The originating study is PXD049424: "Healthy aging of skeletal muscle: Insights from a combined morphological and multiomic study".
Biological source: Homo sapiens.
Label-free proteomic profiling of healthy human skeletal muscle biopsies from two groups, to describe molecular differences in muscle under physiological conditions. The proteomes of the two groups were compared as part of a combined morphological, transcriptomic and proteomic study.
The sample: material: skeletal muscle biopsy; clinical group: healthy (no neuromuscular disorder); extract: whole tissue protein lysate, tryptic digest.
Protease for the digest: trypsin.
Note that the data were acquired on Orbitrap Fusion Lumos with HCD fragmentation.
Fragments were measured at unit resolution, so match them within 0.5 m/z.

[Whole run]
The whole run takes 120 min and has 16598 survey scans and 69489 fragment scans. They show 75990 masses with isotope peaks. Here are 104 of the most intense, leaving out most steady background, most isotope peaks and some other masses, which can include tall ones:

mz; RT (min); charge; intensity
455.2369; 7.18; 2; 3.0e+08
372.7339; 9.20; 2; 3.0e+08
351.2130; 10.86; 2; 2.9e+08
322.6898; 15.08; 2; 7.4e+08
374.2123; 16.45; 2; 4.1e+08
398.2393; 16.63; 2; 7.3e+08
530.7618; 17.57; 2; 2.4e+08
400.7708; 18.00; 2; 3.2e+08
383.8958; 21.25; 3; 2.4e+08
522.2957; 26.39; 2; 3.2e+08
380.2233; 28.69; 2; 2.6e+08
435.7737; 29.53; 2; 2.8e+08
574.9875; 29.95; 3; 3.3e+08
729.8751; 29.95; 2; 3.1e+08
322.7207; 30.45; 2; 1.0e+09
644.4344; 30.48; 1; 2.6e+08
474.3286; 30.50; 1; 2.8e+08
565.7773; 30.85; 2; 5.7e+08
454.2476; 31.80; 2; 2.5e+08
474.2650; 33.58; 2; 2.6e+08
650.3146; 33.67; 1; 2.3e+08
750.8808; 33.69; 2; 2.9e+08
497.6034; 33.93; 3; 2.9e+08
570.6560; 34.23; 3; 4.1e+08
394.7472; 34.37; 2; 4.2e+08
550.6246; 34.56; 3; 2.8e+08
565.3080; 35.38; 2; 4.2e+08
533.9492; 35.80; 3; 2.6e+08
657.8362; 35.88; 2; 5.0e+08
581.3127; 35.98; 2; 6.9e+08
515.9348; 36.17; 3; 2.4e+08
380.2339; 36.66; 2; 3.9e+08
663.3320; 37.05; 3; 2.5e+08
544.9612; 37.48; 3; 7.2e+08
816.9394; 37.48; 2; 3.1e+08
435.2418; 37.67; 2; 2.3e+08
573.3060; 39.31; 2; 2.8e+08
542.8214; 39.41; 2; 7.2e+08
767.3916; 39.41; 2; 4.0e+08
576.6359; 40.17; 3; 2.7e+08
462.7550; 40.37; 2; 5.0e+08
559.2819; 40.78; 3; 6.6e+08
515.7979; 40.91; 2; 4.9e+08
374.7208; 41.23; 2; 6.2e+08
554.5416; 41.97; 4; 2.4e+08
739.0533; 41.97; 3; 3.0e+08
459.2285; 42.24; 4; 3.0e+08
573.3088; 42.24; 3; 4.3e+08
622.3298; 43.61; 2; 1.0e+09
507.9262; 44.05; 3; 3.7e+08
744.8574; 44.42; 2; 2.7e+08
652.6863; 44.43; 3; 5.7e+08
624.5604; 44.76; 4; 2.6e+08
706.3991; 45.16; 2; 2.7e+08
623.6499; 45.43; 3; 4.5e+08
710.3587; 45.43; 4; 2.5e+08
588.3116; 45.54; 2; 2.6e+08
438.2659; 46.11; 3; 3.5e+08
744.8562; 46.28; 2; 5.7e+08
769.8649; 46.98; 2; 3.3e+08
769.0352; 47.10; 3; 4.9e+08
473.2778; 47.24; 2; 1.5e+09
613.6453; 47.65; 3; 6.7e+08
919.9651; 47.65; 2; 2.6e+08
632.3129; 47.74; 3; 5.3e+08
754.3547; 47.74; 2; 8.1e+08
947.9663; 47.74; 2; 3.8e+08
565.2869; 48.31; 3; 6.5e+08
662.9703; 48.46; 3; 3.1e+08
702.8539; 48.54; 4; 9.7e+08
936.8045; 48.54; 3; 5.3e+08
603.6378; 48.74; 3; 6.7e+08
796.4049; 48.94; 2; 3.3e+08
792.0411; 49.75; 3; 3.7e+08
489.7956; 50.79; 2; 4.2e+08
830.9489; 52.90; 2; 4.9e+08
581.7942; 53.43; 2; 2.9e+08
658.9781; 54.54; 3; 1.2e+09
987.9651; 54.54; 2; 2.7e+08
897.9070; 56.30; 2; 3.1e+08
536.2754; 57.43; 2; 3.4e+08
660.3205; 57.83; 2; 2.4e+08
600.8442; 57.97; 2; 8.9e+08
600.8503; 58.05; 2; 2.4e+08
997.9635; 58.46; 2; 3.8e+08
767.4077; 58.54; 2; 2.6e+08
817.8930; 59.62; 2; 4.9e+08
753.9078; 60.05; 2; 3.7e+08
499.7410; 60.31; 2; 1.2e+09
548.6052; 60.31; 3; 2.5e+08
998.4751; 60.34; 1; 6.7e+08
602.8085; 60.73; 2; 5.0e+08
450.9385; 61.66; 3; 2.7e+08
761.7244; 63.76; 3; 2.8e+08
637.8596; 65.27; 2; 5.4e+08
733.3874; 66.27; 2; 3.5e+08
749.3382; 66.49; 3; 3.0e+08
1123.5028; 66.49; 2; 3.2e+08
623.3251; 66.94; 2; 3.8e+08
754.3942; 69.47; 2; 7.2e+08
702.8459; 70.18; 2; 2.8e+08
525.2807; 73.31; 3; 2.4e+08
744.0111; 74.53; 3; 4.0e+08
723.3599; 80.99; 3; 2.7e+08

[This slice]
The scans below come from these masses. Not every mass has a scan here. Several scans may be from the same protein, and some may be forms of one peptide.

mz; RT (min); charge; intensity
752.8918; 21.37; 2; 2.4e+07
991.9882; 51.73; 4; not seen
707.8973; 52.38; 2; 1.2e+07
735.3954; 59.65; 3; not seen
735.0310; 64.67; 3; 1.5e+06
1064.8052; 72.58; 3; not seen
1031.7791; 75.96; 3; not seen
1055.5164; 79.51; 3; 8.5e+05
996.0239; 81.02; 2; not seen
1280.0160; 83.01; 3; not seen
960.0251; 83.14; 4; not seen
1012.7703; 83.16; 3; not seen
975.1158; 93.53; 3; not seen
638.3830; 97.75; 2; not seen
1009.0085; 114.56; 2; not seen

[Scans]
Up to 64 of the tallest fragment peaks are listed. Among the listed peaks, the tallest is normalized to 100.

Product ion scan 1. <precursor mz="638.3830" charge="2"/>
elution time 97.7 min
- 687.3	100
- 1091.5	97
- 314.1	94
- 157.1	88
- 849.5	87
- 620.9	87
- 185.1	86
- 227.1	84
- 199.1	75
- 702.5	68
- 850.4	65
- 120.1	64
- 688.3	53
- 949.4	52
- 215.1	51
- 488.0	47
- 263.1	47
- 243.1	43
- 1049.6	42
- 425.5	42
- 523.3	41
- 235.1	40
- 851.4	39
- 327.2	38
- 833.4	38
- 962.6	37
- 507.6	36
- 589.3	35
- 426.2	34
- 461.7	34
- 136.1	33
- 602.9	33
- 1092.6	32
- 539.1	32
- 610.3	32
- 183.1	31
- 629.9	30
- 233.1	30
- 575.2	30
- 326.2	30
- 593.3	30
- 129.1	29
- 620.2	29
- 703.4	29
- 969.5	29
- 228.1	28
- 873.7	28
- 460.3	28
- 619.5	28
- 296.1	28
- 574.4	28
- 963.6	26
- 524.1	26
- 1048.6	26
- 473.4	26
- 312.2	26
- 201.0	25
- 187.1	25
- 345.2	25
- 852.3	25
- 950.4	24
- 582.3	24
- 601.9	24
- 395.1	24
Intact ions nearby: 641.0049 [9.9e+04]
Peak labels: y4 at 460.3 | y5 +E at 589.3 | y6 +L at 702.5 | y7 +F at 849.5 | y7^2 at 425.5 | y8 +L at 962.6 | y9 +E at 1091.5 | y10^2 +L at 602.9 | b2 +AL at 185.1 | b3 +E at 314.1 | b5 +LF at 574.4 | b6 +L at 687.3 | y1-H2O at 129.1 | b3-H2O at 296.1 | a2 at 157.1 | imm F at 120.1 | b6+i at 688.3 | y6+i at 703.4 | y8+i at 963.6 | y9+i at 1092.6
ID: ALELFLESLLK, probability 95%
From: Dr1-associated corepressor (DRAP1, Q14919)

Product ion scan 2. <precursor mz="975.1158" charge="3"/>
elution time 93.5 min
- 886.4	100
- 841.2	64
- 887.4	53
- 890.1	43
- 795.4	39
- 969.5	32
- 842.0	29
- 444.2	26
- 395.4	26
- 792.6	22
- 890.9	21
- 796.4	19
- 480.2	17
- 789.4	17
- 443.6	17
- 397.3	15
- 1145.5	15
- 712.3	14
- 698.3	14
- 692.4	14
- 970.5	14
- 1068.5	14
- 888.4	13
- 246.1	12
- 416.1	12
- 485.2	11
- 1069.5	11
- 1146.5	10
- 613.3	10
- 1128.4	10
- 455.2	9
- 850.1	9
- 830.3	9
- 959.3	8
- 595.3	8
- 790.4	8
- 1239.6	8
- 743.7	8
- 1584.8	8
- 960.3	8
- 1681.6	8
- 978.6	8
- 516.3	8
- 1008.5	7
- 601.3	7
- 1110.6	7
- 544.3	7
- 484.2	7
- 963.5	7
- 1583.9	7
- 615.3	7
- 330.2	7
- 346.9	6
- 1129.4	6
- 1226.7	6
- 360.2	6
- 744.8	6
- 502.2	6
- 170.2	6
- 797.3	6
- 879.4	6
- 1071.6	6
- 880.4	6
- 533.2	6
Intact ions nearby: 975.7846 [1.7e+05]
Peak labels: y4 at 480.2 | y5 +D at 595.3 | y6 +P at 692.4 | y6^2 at 346.9 | y7 +P at 789.4 | y7^2 at 395.4 | y8 +P at 886.4 | y8^2 at 444.2 | y14 at 1584.8 | y15 +P at 1681.6 | y16^2 +P at 890.1 | b2 +NM at 246.1 | b8 at 830.3 | b11 +FPA at 1145.5 | b17^2 at 879.4 | y9-H3PO4^2 at 485.2 | y10-H3PO4 at 1068.5 | y12-H3PO4 at 1226.7 | y15-H3PO4 at 1583.9 | b3-NH3 at 330.2 | b4-H2O at 416.1 | b7-NH3 at 698.3 | b9-H2O at 959.3 | b11-NH3 at 1128.4 | y15-H3PO4^2 or y14^2 at 792.6 | y16-H3PO4^2 or y15^2 at 841.2 | y7+i at 790.4 | y8+i at 887.4 | y10-H3PO4+i at 1069.5 | b11-NH3+i at 1129.4 | b11+i at 1146.5
ID: NMTSPIADFPAPPPYSAVT(ph)PPPDAFSR, probability 98%
From: Synaptopodin-2 (SYNPO2, Q9UMS6)

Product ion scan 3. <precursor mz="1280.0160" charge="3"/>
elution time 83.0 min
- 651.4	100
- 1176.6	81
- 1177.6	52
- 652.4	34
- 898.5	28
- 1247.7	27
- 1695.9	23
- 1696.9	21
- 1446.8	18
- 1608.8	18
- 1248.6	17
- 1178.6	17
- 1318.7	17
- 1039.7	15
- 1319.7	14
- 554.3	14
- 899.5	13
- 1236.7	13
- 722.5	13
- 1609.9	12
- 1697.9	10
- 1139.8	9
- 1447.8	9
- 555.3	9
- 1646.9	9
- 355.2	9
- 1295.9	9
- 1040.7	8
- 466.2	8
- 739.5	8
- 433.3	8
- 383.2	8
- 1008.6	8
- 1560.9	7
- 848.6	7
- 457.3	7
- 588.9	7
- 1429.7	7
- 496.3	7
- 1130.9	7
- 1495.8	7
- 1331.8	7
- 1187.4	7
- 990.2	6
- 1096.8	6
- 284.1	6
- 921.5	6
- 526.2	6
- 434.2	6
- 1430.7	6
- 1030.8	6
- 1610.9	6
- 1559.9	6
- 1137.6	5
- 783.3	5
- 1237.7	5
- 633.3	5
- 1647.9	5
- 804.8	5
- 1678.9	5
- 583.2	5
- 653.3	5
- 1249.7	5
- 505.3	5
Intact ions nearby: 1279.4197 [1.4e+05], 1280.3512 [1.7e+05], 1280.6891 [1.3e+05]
Peak labels: y5 at 457.3 | y6 +P at 554.3 | y7 +P at 651.4 | y8 +A at 722.5 | y10 +AQ at 921.5 | y11 +S at 1008.6 | y13 +PA at 1176.6 | y13^2 at 588.9 | y14 +A at 1247.7 | y15 +A at 1318.7 | y16 +Q(deam) at 1447.8 | y17 +I at 1560.9 | b3 +YRL at 433.3 | b8 at 898.5 | b11 +PAA at 1137.6 | b12 +V at 1236.7 | b15 +TSA at 1495.8 | b16 +L at 1608.8 | b17 +S at 1695.9 | b17^2 at 848.6 | b20^2 +PEG at 990.2 | b21^2 +V at 1039.7 | b23^2 +LS at 1139.8 | b27^2 at 1331.8 | y7-H2O at 633.3 | y16-H2O at 1429.7 | b17-NH3 at 1678.9 | y7+i at 652.4 | b8+i at 899.5 | y13+i at 1177.6 | b12+i at 1237.7 | y14+i at 1248.6 | b16+i at 1609.9 | b17+i at 1696.9
ID: YRLPPGVDPAAVTSALSPEGVLSIQ(deam)AAPASAQAPPPAAAK, probability 30%; YRLPPGVDPAAVTSALSPEGVLSIQAAPASAQAPPPAAAK as its M+1 isotope, probability 5%
From: Heat shock protein beta-6 (HSPB6, O14558), if the peptide is right

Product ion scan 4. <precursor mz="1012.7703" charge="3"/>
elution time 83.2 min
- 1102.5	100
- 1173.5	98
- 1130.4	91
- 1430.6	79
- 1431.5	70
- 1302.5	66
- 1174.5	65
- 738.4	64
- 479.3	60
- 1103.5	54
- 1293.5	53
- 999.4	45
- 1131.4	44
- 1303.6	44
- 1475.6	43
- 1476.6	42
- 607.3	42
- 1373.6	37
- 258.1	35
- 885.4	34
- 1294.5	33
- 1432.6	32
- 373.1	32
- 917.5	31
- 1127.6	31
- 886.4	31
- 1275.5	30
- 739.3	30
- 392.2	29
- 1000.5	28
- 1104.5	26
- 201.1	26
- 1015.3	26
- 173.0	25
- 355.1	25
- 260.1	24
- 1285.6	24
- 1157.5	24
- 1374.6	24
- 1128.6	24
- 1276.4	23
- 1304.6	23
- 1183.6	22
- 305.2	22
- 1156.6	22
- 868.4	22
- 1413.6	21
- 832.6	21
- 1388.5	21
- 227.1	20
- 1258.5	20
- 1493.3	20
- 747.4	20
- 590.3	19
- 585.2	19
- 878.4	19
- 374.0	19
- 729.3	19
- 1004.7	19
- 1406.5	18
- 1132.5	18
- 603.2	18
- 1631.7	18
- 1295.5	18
Peak labels: y3 +SAK at 305.2 | y4 +S at 392.2 | y5 +S at 479.3 | y6 +Q at 607.3 | y7 +M at 738.4 | y8 +F at 885.4 | y9 +N at 999.4 | y10 +C at 1102.5 | y11 +A at 1173.5 | y12 +E at 1302.5 | y13 +A at 1373.6 | y14 +G at 1430.6 | b8 at 603.2 | b12 at 1015.3 | b13 +D at 1130.4 | b14 +Y at 1293.5 | b15 +L at 1406.5 | b16^2 +S at 747.4 | b18^2 +LG at 832.6 | y6-NH3 at 590.3 | y12-NH3 at 1285.6 | y14-NH3 at 1413.6 | b8-H2O at 585.2 | b14-H2O at 1275.5 | b16-H2O at 1475.6 | a10 at 729.3 | y2-NH3 or b6^2 at 201.1 | y9+i at 1000.5 | y10+i at 1103.5 | b13+i at 1131.4 | y11+i at 1174.5 | b14-H2O+i at 1276.4 | b14+i at 1294.5 | y12+i at 1303.6 | y13+i at 1374.6 | y14+i at 1431.5 | b16-H2O+i at 1476.6
ID: GTGAGGDSGPEEDYLSLGAEACNFMQSSSAK, probability 99%
From: Synaptopodin-2 (SYNPO2, Q9UMS6)

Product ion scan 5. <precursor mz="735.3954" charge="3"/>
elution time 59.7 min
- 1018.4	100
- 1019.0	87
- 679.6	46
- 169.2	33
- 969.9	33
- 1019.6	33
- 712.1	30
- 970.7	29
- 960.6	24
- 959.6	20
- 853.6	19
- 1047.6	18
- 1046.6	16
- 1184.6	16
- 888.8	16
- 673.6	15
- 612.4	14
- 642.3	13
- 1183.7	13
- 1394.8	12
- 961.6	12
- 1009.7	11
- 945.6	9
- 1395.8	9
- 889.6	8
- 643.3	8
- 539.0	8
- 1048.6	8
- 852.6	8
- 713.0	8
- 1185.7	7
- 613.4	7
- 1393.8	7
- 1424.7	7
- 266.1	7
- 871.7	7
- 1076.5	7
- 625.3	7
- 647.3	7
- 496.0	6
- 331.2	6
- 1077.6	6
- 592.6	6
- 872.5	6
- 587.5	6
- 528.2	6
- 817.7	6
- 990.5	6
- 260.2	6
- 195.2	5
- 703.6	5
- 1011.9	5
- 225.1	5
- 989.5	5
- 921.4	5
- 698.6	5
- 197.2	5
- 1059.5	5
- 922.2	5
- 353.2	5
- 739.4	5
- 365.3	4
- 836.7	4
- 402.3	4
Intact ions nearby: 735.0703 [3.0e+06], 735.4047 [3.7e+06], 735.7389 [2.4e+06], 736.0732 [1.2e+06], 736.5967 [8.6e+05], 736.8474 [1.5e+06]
Peak labels: y2 +LK at 260.2 | y3 +A at 331.2 | y4 +A at 402.3 | y6 +PL at 612.4 | y9 +PSY at 959.6 | y10 +S at 1046.6 | y11 +H at 1183.7 | y11^2 at 592.6 | y13 +PI at 1393.8 | y18^2 at 969.9 | y19^2 +P at 1018.4 | y19^3 at 679.6 | y20^3 +P at 712.1 | b2 +AP at 169.2 | b3 +P at 266.1 | y19-H2O^2 at 1009.7 | y6+i at 613.4
ID: APPPVAYN(deam)PIHSPSYPLAALK, probability 75%
From: Synaptopodin-2 (SYNPO2, Q9UMS6), if the peptide is right

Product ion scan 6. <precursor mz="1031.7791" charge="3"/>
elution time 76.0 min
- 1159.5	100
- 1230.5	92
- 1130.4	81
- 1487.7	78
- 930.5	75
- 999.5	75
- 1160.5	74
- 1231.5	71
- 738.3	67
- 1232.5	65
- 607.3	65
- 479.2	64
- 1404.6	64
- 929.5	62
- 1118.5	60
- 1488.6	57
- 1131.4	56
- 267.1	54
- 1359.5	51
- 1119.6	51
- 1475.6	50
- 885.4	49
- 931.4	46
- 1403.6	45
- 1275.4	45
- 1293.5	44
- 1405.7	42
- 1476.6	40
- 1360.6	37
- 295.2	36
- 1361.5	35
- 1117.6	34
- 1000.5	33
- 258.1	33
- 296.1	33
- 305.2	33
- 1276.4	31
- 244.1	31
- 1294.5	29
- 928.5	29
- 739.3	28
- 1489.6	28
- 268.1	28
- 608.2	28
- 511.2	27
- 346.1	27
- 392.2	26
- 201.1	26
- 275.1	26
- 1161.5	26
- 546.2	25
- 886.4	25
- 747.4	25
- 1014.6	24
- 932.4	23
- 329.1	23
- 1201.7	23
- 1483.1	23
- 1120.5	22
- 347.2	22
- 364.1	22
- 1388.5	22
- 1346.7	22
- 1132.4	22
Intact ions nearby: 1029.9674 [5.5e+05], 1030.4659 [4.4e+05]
Against scan 4, the neutral mass is about 57.03 Da heavier. Shared peaks include that scan's b16^2, y3, y4, y5, y6, y7, y8 and y9. Shifted by that mass: that scan's y10 to 1159.5, y11 to 1230.5, y12 to 1359.5, y14 to 1487.7.
Peak labels: y3 +SAK at 305.2 | y4 +S at 392.2 | y5 +S at 479.2 | y6 +Q at 607.3 | y7 +M at 738.3 | y8 +F at 885.4 | y9 +N at 999.5 | y10 +C(cam) at 1159.5 | y11 +A at 1230.5 | y12 +E at 1359.5 | y14 +GA at 1487.7 | b13 at 1130.4 | b14 +Y at 1293.5 | b16^2 +LS at 747.4 | b14-H2O at 1275.4 | b15-H2O at 1388.5 | y2-NH3 or b6^2 at 201.1 | y6+i at 608.2 | y9+i at 1000.5 | b13+i at 1131.4 | y10+i at 1160.5 | y11+i at 1231.5 | b14-H2O+i at 1276.4 | b14+i at 1294.5 | y12+i at 1360.6 | y14+i at 1488.6
ID: GTGAGGDSGPEEDYLSLGAEAC(cam)NFMQSSSAK, probability 90%
From: Synaptopodin-2 (SYNPO2, Q9UMS6)

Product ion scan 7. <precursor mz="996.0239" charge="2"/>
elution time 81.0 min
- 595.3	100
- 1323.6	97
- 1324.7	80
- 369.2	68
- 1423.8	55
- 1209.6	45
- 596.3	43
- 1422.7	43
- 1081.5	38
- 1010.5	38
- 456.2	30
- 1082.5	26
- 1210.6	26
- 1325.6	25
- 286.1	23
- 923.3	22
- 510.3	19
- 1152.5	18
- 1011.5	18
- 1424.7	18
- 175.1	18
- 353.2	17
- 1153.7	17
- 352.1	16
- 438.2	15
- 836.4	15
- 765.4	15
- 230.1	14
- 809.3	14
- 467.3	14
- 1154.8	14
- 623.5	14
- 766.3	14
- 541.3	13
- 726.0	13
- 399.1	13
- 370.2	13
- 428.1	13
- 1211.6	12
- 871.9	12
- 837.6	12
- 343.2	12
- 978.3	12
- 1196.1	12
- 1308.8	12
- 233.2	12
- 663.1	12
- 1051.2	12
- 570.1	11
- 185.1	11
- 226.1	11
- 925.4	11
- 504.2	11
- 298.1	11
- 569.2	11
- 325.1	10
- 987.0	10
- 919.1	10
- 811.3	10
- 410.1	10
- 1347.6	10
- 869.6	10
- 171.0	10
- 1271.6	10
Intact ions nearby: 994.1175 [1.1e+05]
Peak labels: y1 +R at 175.1 | y3 +PP at 369.2 | y5 +PE at 595.3 | y8 +AGI at 836.4 | y9 +S at 923.3 | y10 +S at 1010.5 | y11 +A at 1081.5 | y12 +A at 1152.5 | y13 +G at 1209.6 | y14 +N at 1323.6 | y15 +V at 1422.7 | b2 +GL at 171.0 | b4 +LD at 399.1 | b5 +G at 456.2 | b6 +L at 569.2 | b5-H2O at 438.2 | a6 or y11^2 at 541.3 | y7 or b8-NH3 at 765.4 | precursor-H2O^2 at 987.0 | y3+i at 370.2 | y5+i at 596.3 | y10+i at 1011.5 | y11+i at 1082.5 | y13+i at 1210.6 | y14+i at 1324.7
ID: GLLDGLVNGAASSAGIPEPPR, probability 90%
From: Synaptopodin 2-like protein (SYNPO2L, Q9H987)

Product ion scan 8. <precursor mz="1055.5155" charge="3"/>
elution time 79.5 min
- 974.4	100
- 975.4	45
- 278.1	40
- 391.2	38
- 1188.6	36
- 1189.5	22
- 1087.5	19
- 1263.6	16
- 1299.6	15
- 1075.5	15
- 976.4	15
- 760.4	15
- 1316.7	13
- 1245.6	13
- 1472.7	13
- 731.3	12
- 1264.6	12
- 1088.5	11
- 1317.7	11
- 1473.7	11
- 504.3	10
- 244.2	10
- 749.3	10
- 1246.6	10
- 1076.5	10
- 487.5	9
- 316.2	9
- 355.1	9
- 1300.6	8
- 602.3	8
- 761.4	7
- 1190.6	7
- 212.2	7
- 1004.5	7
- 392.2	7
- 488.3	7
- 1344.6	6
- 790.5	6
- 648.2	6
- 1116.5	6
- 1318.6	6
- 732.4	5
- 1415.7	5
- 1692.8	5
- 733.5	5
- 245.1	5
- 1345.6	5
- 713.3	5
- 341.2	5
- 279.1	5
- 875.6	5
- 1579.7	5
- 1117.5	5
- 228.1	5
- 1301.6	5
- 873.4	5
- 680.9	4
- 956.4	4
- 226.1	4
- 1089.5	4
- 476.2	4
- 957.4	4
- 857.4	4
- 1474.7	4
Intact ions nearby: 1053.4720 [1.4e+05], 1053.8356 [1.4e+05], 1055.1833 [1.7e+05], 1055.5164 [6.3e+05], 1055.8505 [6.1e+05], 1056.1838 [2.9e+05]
Peak labels: none
ID: no reliable match

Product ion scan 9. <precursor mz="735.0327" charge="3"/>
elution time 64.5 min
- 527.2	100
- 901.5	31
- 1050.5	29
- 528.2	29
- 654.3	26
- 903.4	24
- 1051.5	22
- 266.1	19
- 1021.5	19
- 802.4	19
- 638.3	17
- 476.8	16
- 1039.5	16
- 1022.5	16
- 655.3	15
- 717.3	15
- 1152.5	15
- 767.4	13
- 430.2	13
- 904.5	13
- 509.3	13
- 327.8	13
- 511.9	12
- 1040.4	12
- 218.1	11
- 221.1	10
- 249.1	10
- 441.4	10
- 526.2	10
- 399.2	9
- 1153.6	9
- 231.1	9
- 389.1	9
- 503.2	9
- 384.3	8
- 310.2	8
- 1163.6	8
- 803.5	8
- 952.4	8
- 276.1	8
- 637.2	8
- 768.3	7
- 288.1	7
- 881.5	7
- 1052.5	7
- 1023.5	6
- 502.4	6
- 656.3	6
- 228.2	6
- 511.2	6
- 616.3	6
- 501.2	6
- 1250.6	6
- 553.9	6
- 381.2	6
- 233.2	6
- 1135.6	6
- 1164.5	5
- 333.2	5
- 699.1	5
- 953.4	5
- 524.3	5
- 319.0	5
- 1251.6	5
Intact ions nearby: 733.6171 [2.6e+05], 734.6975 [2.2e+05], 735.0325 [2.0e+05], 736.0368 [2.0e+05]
Peak labels: y2 +AK at 218.1 | y3 +D at 333.2 | y4 +P at 430.2 | y5 +P at 527.2 | y8 +TFQ(deam) at 904.5 | b2 +HQ at 266.1 | b5 +PYQ at 654.3 | b5^2 at 327.8 | b6 +L at 767.4 | b6^2 at 384.3 | b7 +N at 881.5 | b7^2 at 441.4 | b8 +A at 952.4 | b8^2 at 476.8 | b9 +S at 1039.5 | b10 +L at 1152.5 | y6-H2O at 638.3 | b2-NH3 at 249.1 | b5-NH3 at 637.2 | b9-H2O at 1021.5 | b9-H2O^2 at 511.2 | b10-NH3 at 1135.6 | b4-NH3 or y5-H2O at 509.3 | b4 or y9^2 at 526.2 | y5+i at 528.2 | b6+i at 768.3 | b8+i at 953.4 | b9-H2O+i at 1022.5 | b9+i at 1040.4 | b10+i at 1153.6
ID: HQPYQLNASLFTFQ(deam)PPDAK, probability 25%; HQPYQLNASLFTFQPPDAK as its M+1 isotope, probability 20%; HQPYQLN(deam)ASLFTFQPPDAK, probability 15%
From: Synaptopodin-2 (SYNPO2, Q9UMS6), if the peptide is right

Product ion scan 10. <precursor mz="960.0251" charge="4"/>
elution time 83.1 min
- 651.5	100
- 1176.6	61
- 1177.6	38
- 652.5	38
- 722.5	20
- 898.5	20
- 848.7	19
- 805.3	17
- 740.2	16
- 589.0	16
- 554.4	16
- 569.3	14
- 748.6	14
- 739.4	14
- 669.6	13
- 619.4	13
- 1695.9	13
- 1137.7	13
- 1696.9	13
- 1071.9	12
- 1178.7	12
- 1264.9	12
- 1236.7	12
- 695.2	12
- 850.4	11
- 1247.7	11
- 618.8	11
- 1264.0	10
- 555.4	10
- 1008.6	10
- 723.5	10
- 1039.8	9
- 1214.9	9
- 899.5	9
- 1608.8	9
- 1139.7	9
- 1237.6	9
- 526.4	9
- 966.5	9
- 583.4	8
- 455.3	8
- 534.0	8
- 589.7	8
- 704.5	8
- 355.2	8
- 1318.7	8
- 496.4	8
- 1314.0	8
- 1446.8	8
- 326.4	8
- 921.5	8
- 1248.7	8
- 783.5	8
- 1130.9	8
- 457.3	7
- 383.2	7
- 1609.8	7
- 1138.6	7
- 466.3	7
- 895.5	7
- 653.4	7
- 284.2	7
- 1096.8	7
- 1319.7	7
Peak labels: y5 at 457.3 | y6 +P at 554.4 | y7 +P at 651.5 | y7^2 at 326.4 | y8 +A at 722.5 | y9 +Q at 850.4 | y10 +A at 921.5 | y11 +S at 1008.6 | y13 +PA at 1176.6 | y13^2 at 589.0 | y14 +A at 1247.7 | y15 +A at 1318.7 | y16 +Q at 1446.8 | y23^2 at 1071.9 | b7 at 783.5 | b8 +D at 898.5 | b10^2 +PA at 534.0 | b11 +A at 1137.7 | b11^2 at 569.3 | b12 +V at 1236.7 | b12^2 at 618.8 | b13^2 +T at 669.6 | b15^2 +SA at 748.6 | b16 +L at 1608.8 | b16^2 at 805.3 | b17 +S at 1695.9 | b17^2 at 848.7 | b21^2 at 1039.8 | b23^2 +LS at 1139.7 | y7+i at 652.5 | y8+i at 723.5 | b8+i at 899.5 | b11+i at 1138.6 | y13+i at 1177.6 | b12+i at 1237.6 | y14+i at 1248.7 | b16+i at 1609.8 | b17+i at 1696.9
ID: YRLPPGVDPAAVTSALSPEGVLSIQAAPASAQAPPPAAAK, probability 90%
From: Heat shock protein beta-6 (HSPB6, O14558)

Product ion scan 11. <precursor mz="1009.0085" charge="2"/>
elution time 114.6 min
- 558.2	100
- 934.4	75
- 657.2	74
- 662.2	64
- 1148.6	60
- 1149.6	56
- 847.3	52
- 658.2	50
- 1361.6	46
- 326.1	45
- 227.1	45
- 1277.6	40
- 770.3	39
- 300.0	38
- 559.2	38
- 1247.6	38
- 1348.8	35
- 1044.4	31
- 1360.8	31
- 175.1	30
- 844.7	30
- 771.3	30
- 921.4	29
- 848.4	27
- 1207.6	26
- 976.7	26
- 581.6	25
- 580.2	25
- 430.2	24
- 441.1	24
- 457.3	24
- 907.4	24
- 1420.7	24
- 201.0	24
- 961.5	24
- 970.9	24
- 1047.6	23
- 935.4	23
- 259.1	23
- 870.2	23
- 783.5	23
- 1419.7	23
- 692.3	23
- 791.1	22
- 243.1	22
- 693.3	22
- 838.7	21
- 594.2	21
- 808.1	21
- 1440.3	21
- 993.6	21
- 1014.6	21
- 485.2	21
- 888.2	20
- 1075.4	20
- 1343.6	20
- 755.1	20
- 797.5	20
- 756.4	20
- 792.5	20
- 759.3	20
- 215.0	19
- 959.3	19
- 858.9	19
Peak labels: y1 +R at 175.1 | y5 at 662.2 | y8 +GGA at 847.3 | y9 +S at 934.4 | y10 +L at 1047.6 | y11 +T at 1148.6 | y12 +V at 1247.6 | y13 +L at 1360.8 | b3 +(ac)-GAE at 300.0 | b5 +EE at 558.2 | b6 +V at 657.2 | b7 +L at 770.3 | b5+i at 559.2 | y8+i at 848.4 | y9+i at 935.4
ID: (ac)-GAEEEVLVTLSGGAPWGFR, probability 99%
From: Synaptopodin 2-like protein (SYNPO2L, Q9H987)

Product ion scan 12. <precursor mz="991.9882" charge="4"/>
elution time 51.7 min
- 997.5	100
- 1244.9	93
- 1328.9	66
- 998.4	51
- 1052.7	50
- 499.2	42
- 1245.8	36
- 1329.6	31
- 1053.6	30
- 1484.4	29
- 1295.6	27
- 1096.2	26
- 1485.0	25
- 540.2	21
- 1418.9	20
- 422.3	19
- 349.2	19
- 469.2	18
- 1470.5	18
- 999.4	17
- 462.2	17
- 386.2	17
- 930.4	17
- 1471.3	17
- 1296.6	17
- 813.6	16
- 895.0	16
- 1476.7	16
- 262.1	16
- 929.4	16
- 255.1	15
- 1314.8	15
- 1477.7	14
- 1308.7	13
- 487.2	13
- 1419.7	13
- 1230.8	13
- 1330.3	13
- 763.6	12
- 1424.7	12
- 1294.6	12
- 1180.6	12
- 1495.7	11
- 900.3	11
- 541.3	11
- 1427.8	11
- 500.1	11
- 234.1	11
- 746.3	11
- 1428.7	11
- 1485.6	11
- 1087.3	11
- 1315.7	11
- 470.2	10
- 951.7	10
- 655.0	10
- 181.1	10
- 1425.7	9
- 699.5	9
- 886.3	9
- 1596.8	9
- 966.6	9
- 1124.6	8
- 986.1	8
Peak labels: y2 +SR at 262.1 | y7 at 746.3 | y8^2 +P at 422.3 | y9 +G at 900.3 | y10 +P at 997.5 | y10^2 at 499.2 | y13 +PTI at 1308.7 | y13^2 at 655.0 | y15 +PA at 1476.7 | b14^2 at 699.5 | b16^2 +EV at 813.6 | b17^2 +Y at 895.0 | b18^2 +L at 951.7 | b20^2 +SD at 1052.7 | b21^2 +S at 1096.2 | b24^2 +PAE at 1244.9 | b26^2 +PA at 1328.9 | b28^2 +PT at 1427.8 | b29^2 +I at 1484.4 | b19-H2O^2 at 986.1 | b21-H2O^2 at 1087.3 | b28-H2O^2 at 1418.9 | y10+i at 998.4 | y15+i at 1477.7
ID: RGPTRPTPPGAPPDEVYLSDSPAEPAPTIPGPPSQGDSR as its M+1 isotope, probability 30%
From: Synaptopodin 2-like protein (SYNPO2L, Q9H987), if the peptide is right

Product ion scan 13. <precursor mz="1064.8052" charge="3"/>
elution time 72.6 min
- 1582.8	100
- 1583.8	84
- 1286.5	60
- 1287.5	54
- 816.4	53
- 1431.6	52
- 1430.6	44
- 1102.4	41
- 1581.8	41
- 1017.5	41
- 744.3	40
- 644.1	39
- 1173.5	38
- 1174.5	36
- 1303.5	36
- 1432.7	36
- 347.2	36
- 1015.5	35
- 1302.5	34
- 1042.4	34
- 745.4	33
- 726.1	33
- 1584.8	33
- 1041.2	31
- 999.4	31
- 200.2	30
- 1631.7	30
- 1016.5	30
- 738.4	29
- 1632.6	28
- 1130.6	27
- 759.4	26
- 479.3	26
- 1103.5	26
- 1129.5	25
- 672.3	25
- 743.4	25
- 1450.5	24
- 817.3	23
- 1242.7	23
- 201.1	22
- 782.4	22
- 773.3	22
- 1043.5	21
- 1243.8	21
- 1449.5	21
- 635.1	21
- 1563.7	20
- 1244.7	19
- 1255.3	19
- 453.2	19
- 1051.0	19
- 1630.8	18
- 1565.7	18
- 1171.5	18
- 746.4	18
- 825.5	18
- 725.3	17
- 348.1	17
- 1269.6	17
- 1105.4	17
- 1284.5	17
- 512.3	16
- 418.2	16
Relative to scan 6, this peptide measures about 99.08 Da heavier. The peaks in common include scan 6's y5, y7 and y9.
Peak labels: y5 at 479.3 | y7 +MQ at 738.4 | y9 +NF at 999.4 | y10 +C at 1102.4 | y11 +A at 1173.5 | y12 +E at 1302.5 | y14 +GA at 1430.6 | y16 +SL at 1630.8 | b8 at 672.3 | b9 +S at 759.4 | b12 +GPE at 1042.4 | b13 +E at 1171.5 | b14 +D at 1286.5 | b15 +Y at 1449.5 | b15^2 at 725.3 | b17^2 +LS at 825.5 | y2-H2O at 200.2 | b17-H2O at 1631.7 | b16-NH3^2 or b16-H2O^2 at 773.3 | y12-H2O or b26-H2O^2 at 1284.5 | b12+i at 1043.5 | y10+i at 1103.5 | b14+i at 1287.5 | b17-H2O+i at 1632.6
ID: RGTGAGGDSGPEEDYLSLGAEACNFMQSSSAK, probability 99%
From: Synaptopodin-2 (SYNPO2, Q9UMS6)

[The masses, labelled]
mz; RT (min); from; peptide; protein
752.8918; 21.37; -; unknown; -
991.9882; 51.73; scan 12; RGPTRPTPPGAPPDEVYLSDSPAEPAPTIPGPPSQGDSR as its M+1 isotope (only a guess); SYNPO2L, if the peptide is right
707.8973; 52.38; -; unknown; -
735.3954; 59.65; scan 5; APPPVAYN(deam)PIHSPSYPLAALK (uncertain); SYNPO2, if the peptide is right
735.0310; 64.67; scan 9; HQPYQLNASLFTFQ(deam)PPDAK (only a guess); SYNPO2, if the peptide is right
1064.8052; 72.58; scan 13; RGTGAGGDSGPEEDYLSLGAEACNFMQSSSAK; SYNPO2
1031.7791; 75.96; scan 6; GTGAGGDSGPEEDYLSLGAEAC(cam)NFMQSSSAK; SYNPO2
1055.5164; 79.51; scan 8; unknown; -
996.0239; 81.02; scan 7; GLLDGLVNGAASSAGIPEPPR; SYNPO2L
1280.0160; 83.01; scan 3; YRLPPGVDPAAVTSALSPEGVLSIQ(deam)AAPASAQAPPPAAAK (only a guess); HSPB6, if the peptide is right
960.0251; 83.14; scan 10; YRLPPGVDPAAVTSALSPEGVLSIQAAPASAQAPPPAAAK; HSPB6
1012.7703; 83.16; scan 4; GTGAGGDSGPEEDYLSLGAEACNFMQSSSAK; SYNPO2
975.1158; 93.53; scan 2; NMTSPIADFPAPPPYSAVT(ph)PPPDAFSR; SYNPO2
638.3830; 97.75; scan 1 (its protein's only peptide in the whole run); ALELFLESLLK; DRAP1 (rests on one peptide)
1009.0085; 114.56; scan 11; (ac)-GAEEEVLVTLSGGAPWGFR; SYNPO2L

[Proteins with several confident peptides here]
- Scans 2, 4, 6 and 13: 3 peptides of Synaptopodin-2 (SYNPO2, Q9UMS6). These scans cover residues 608-634 and 721-752 of its 1093 residues. Scans 5 and 9 may belong here too.
- Scans 7 and 11: 2 peptides of Synaptopodin 2-like protein (SYNPO2L, Q9H987). These scans cover residues 2-20 and 733-753 of its 977 residues. Scan 12 may belong here too.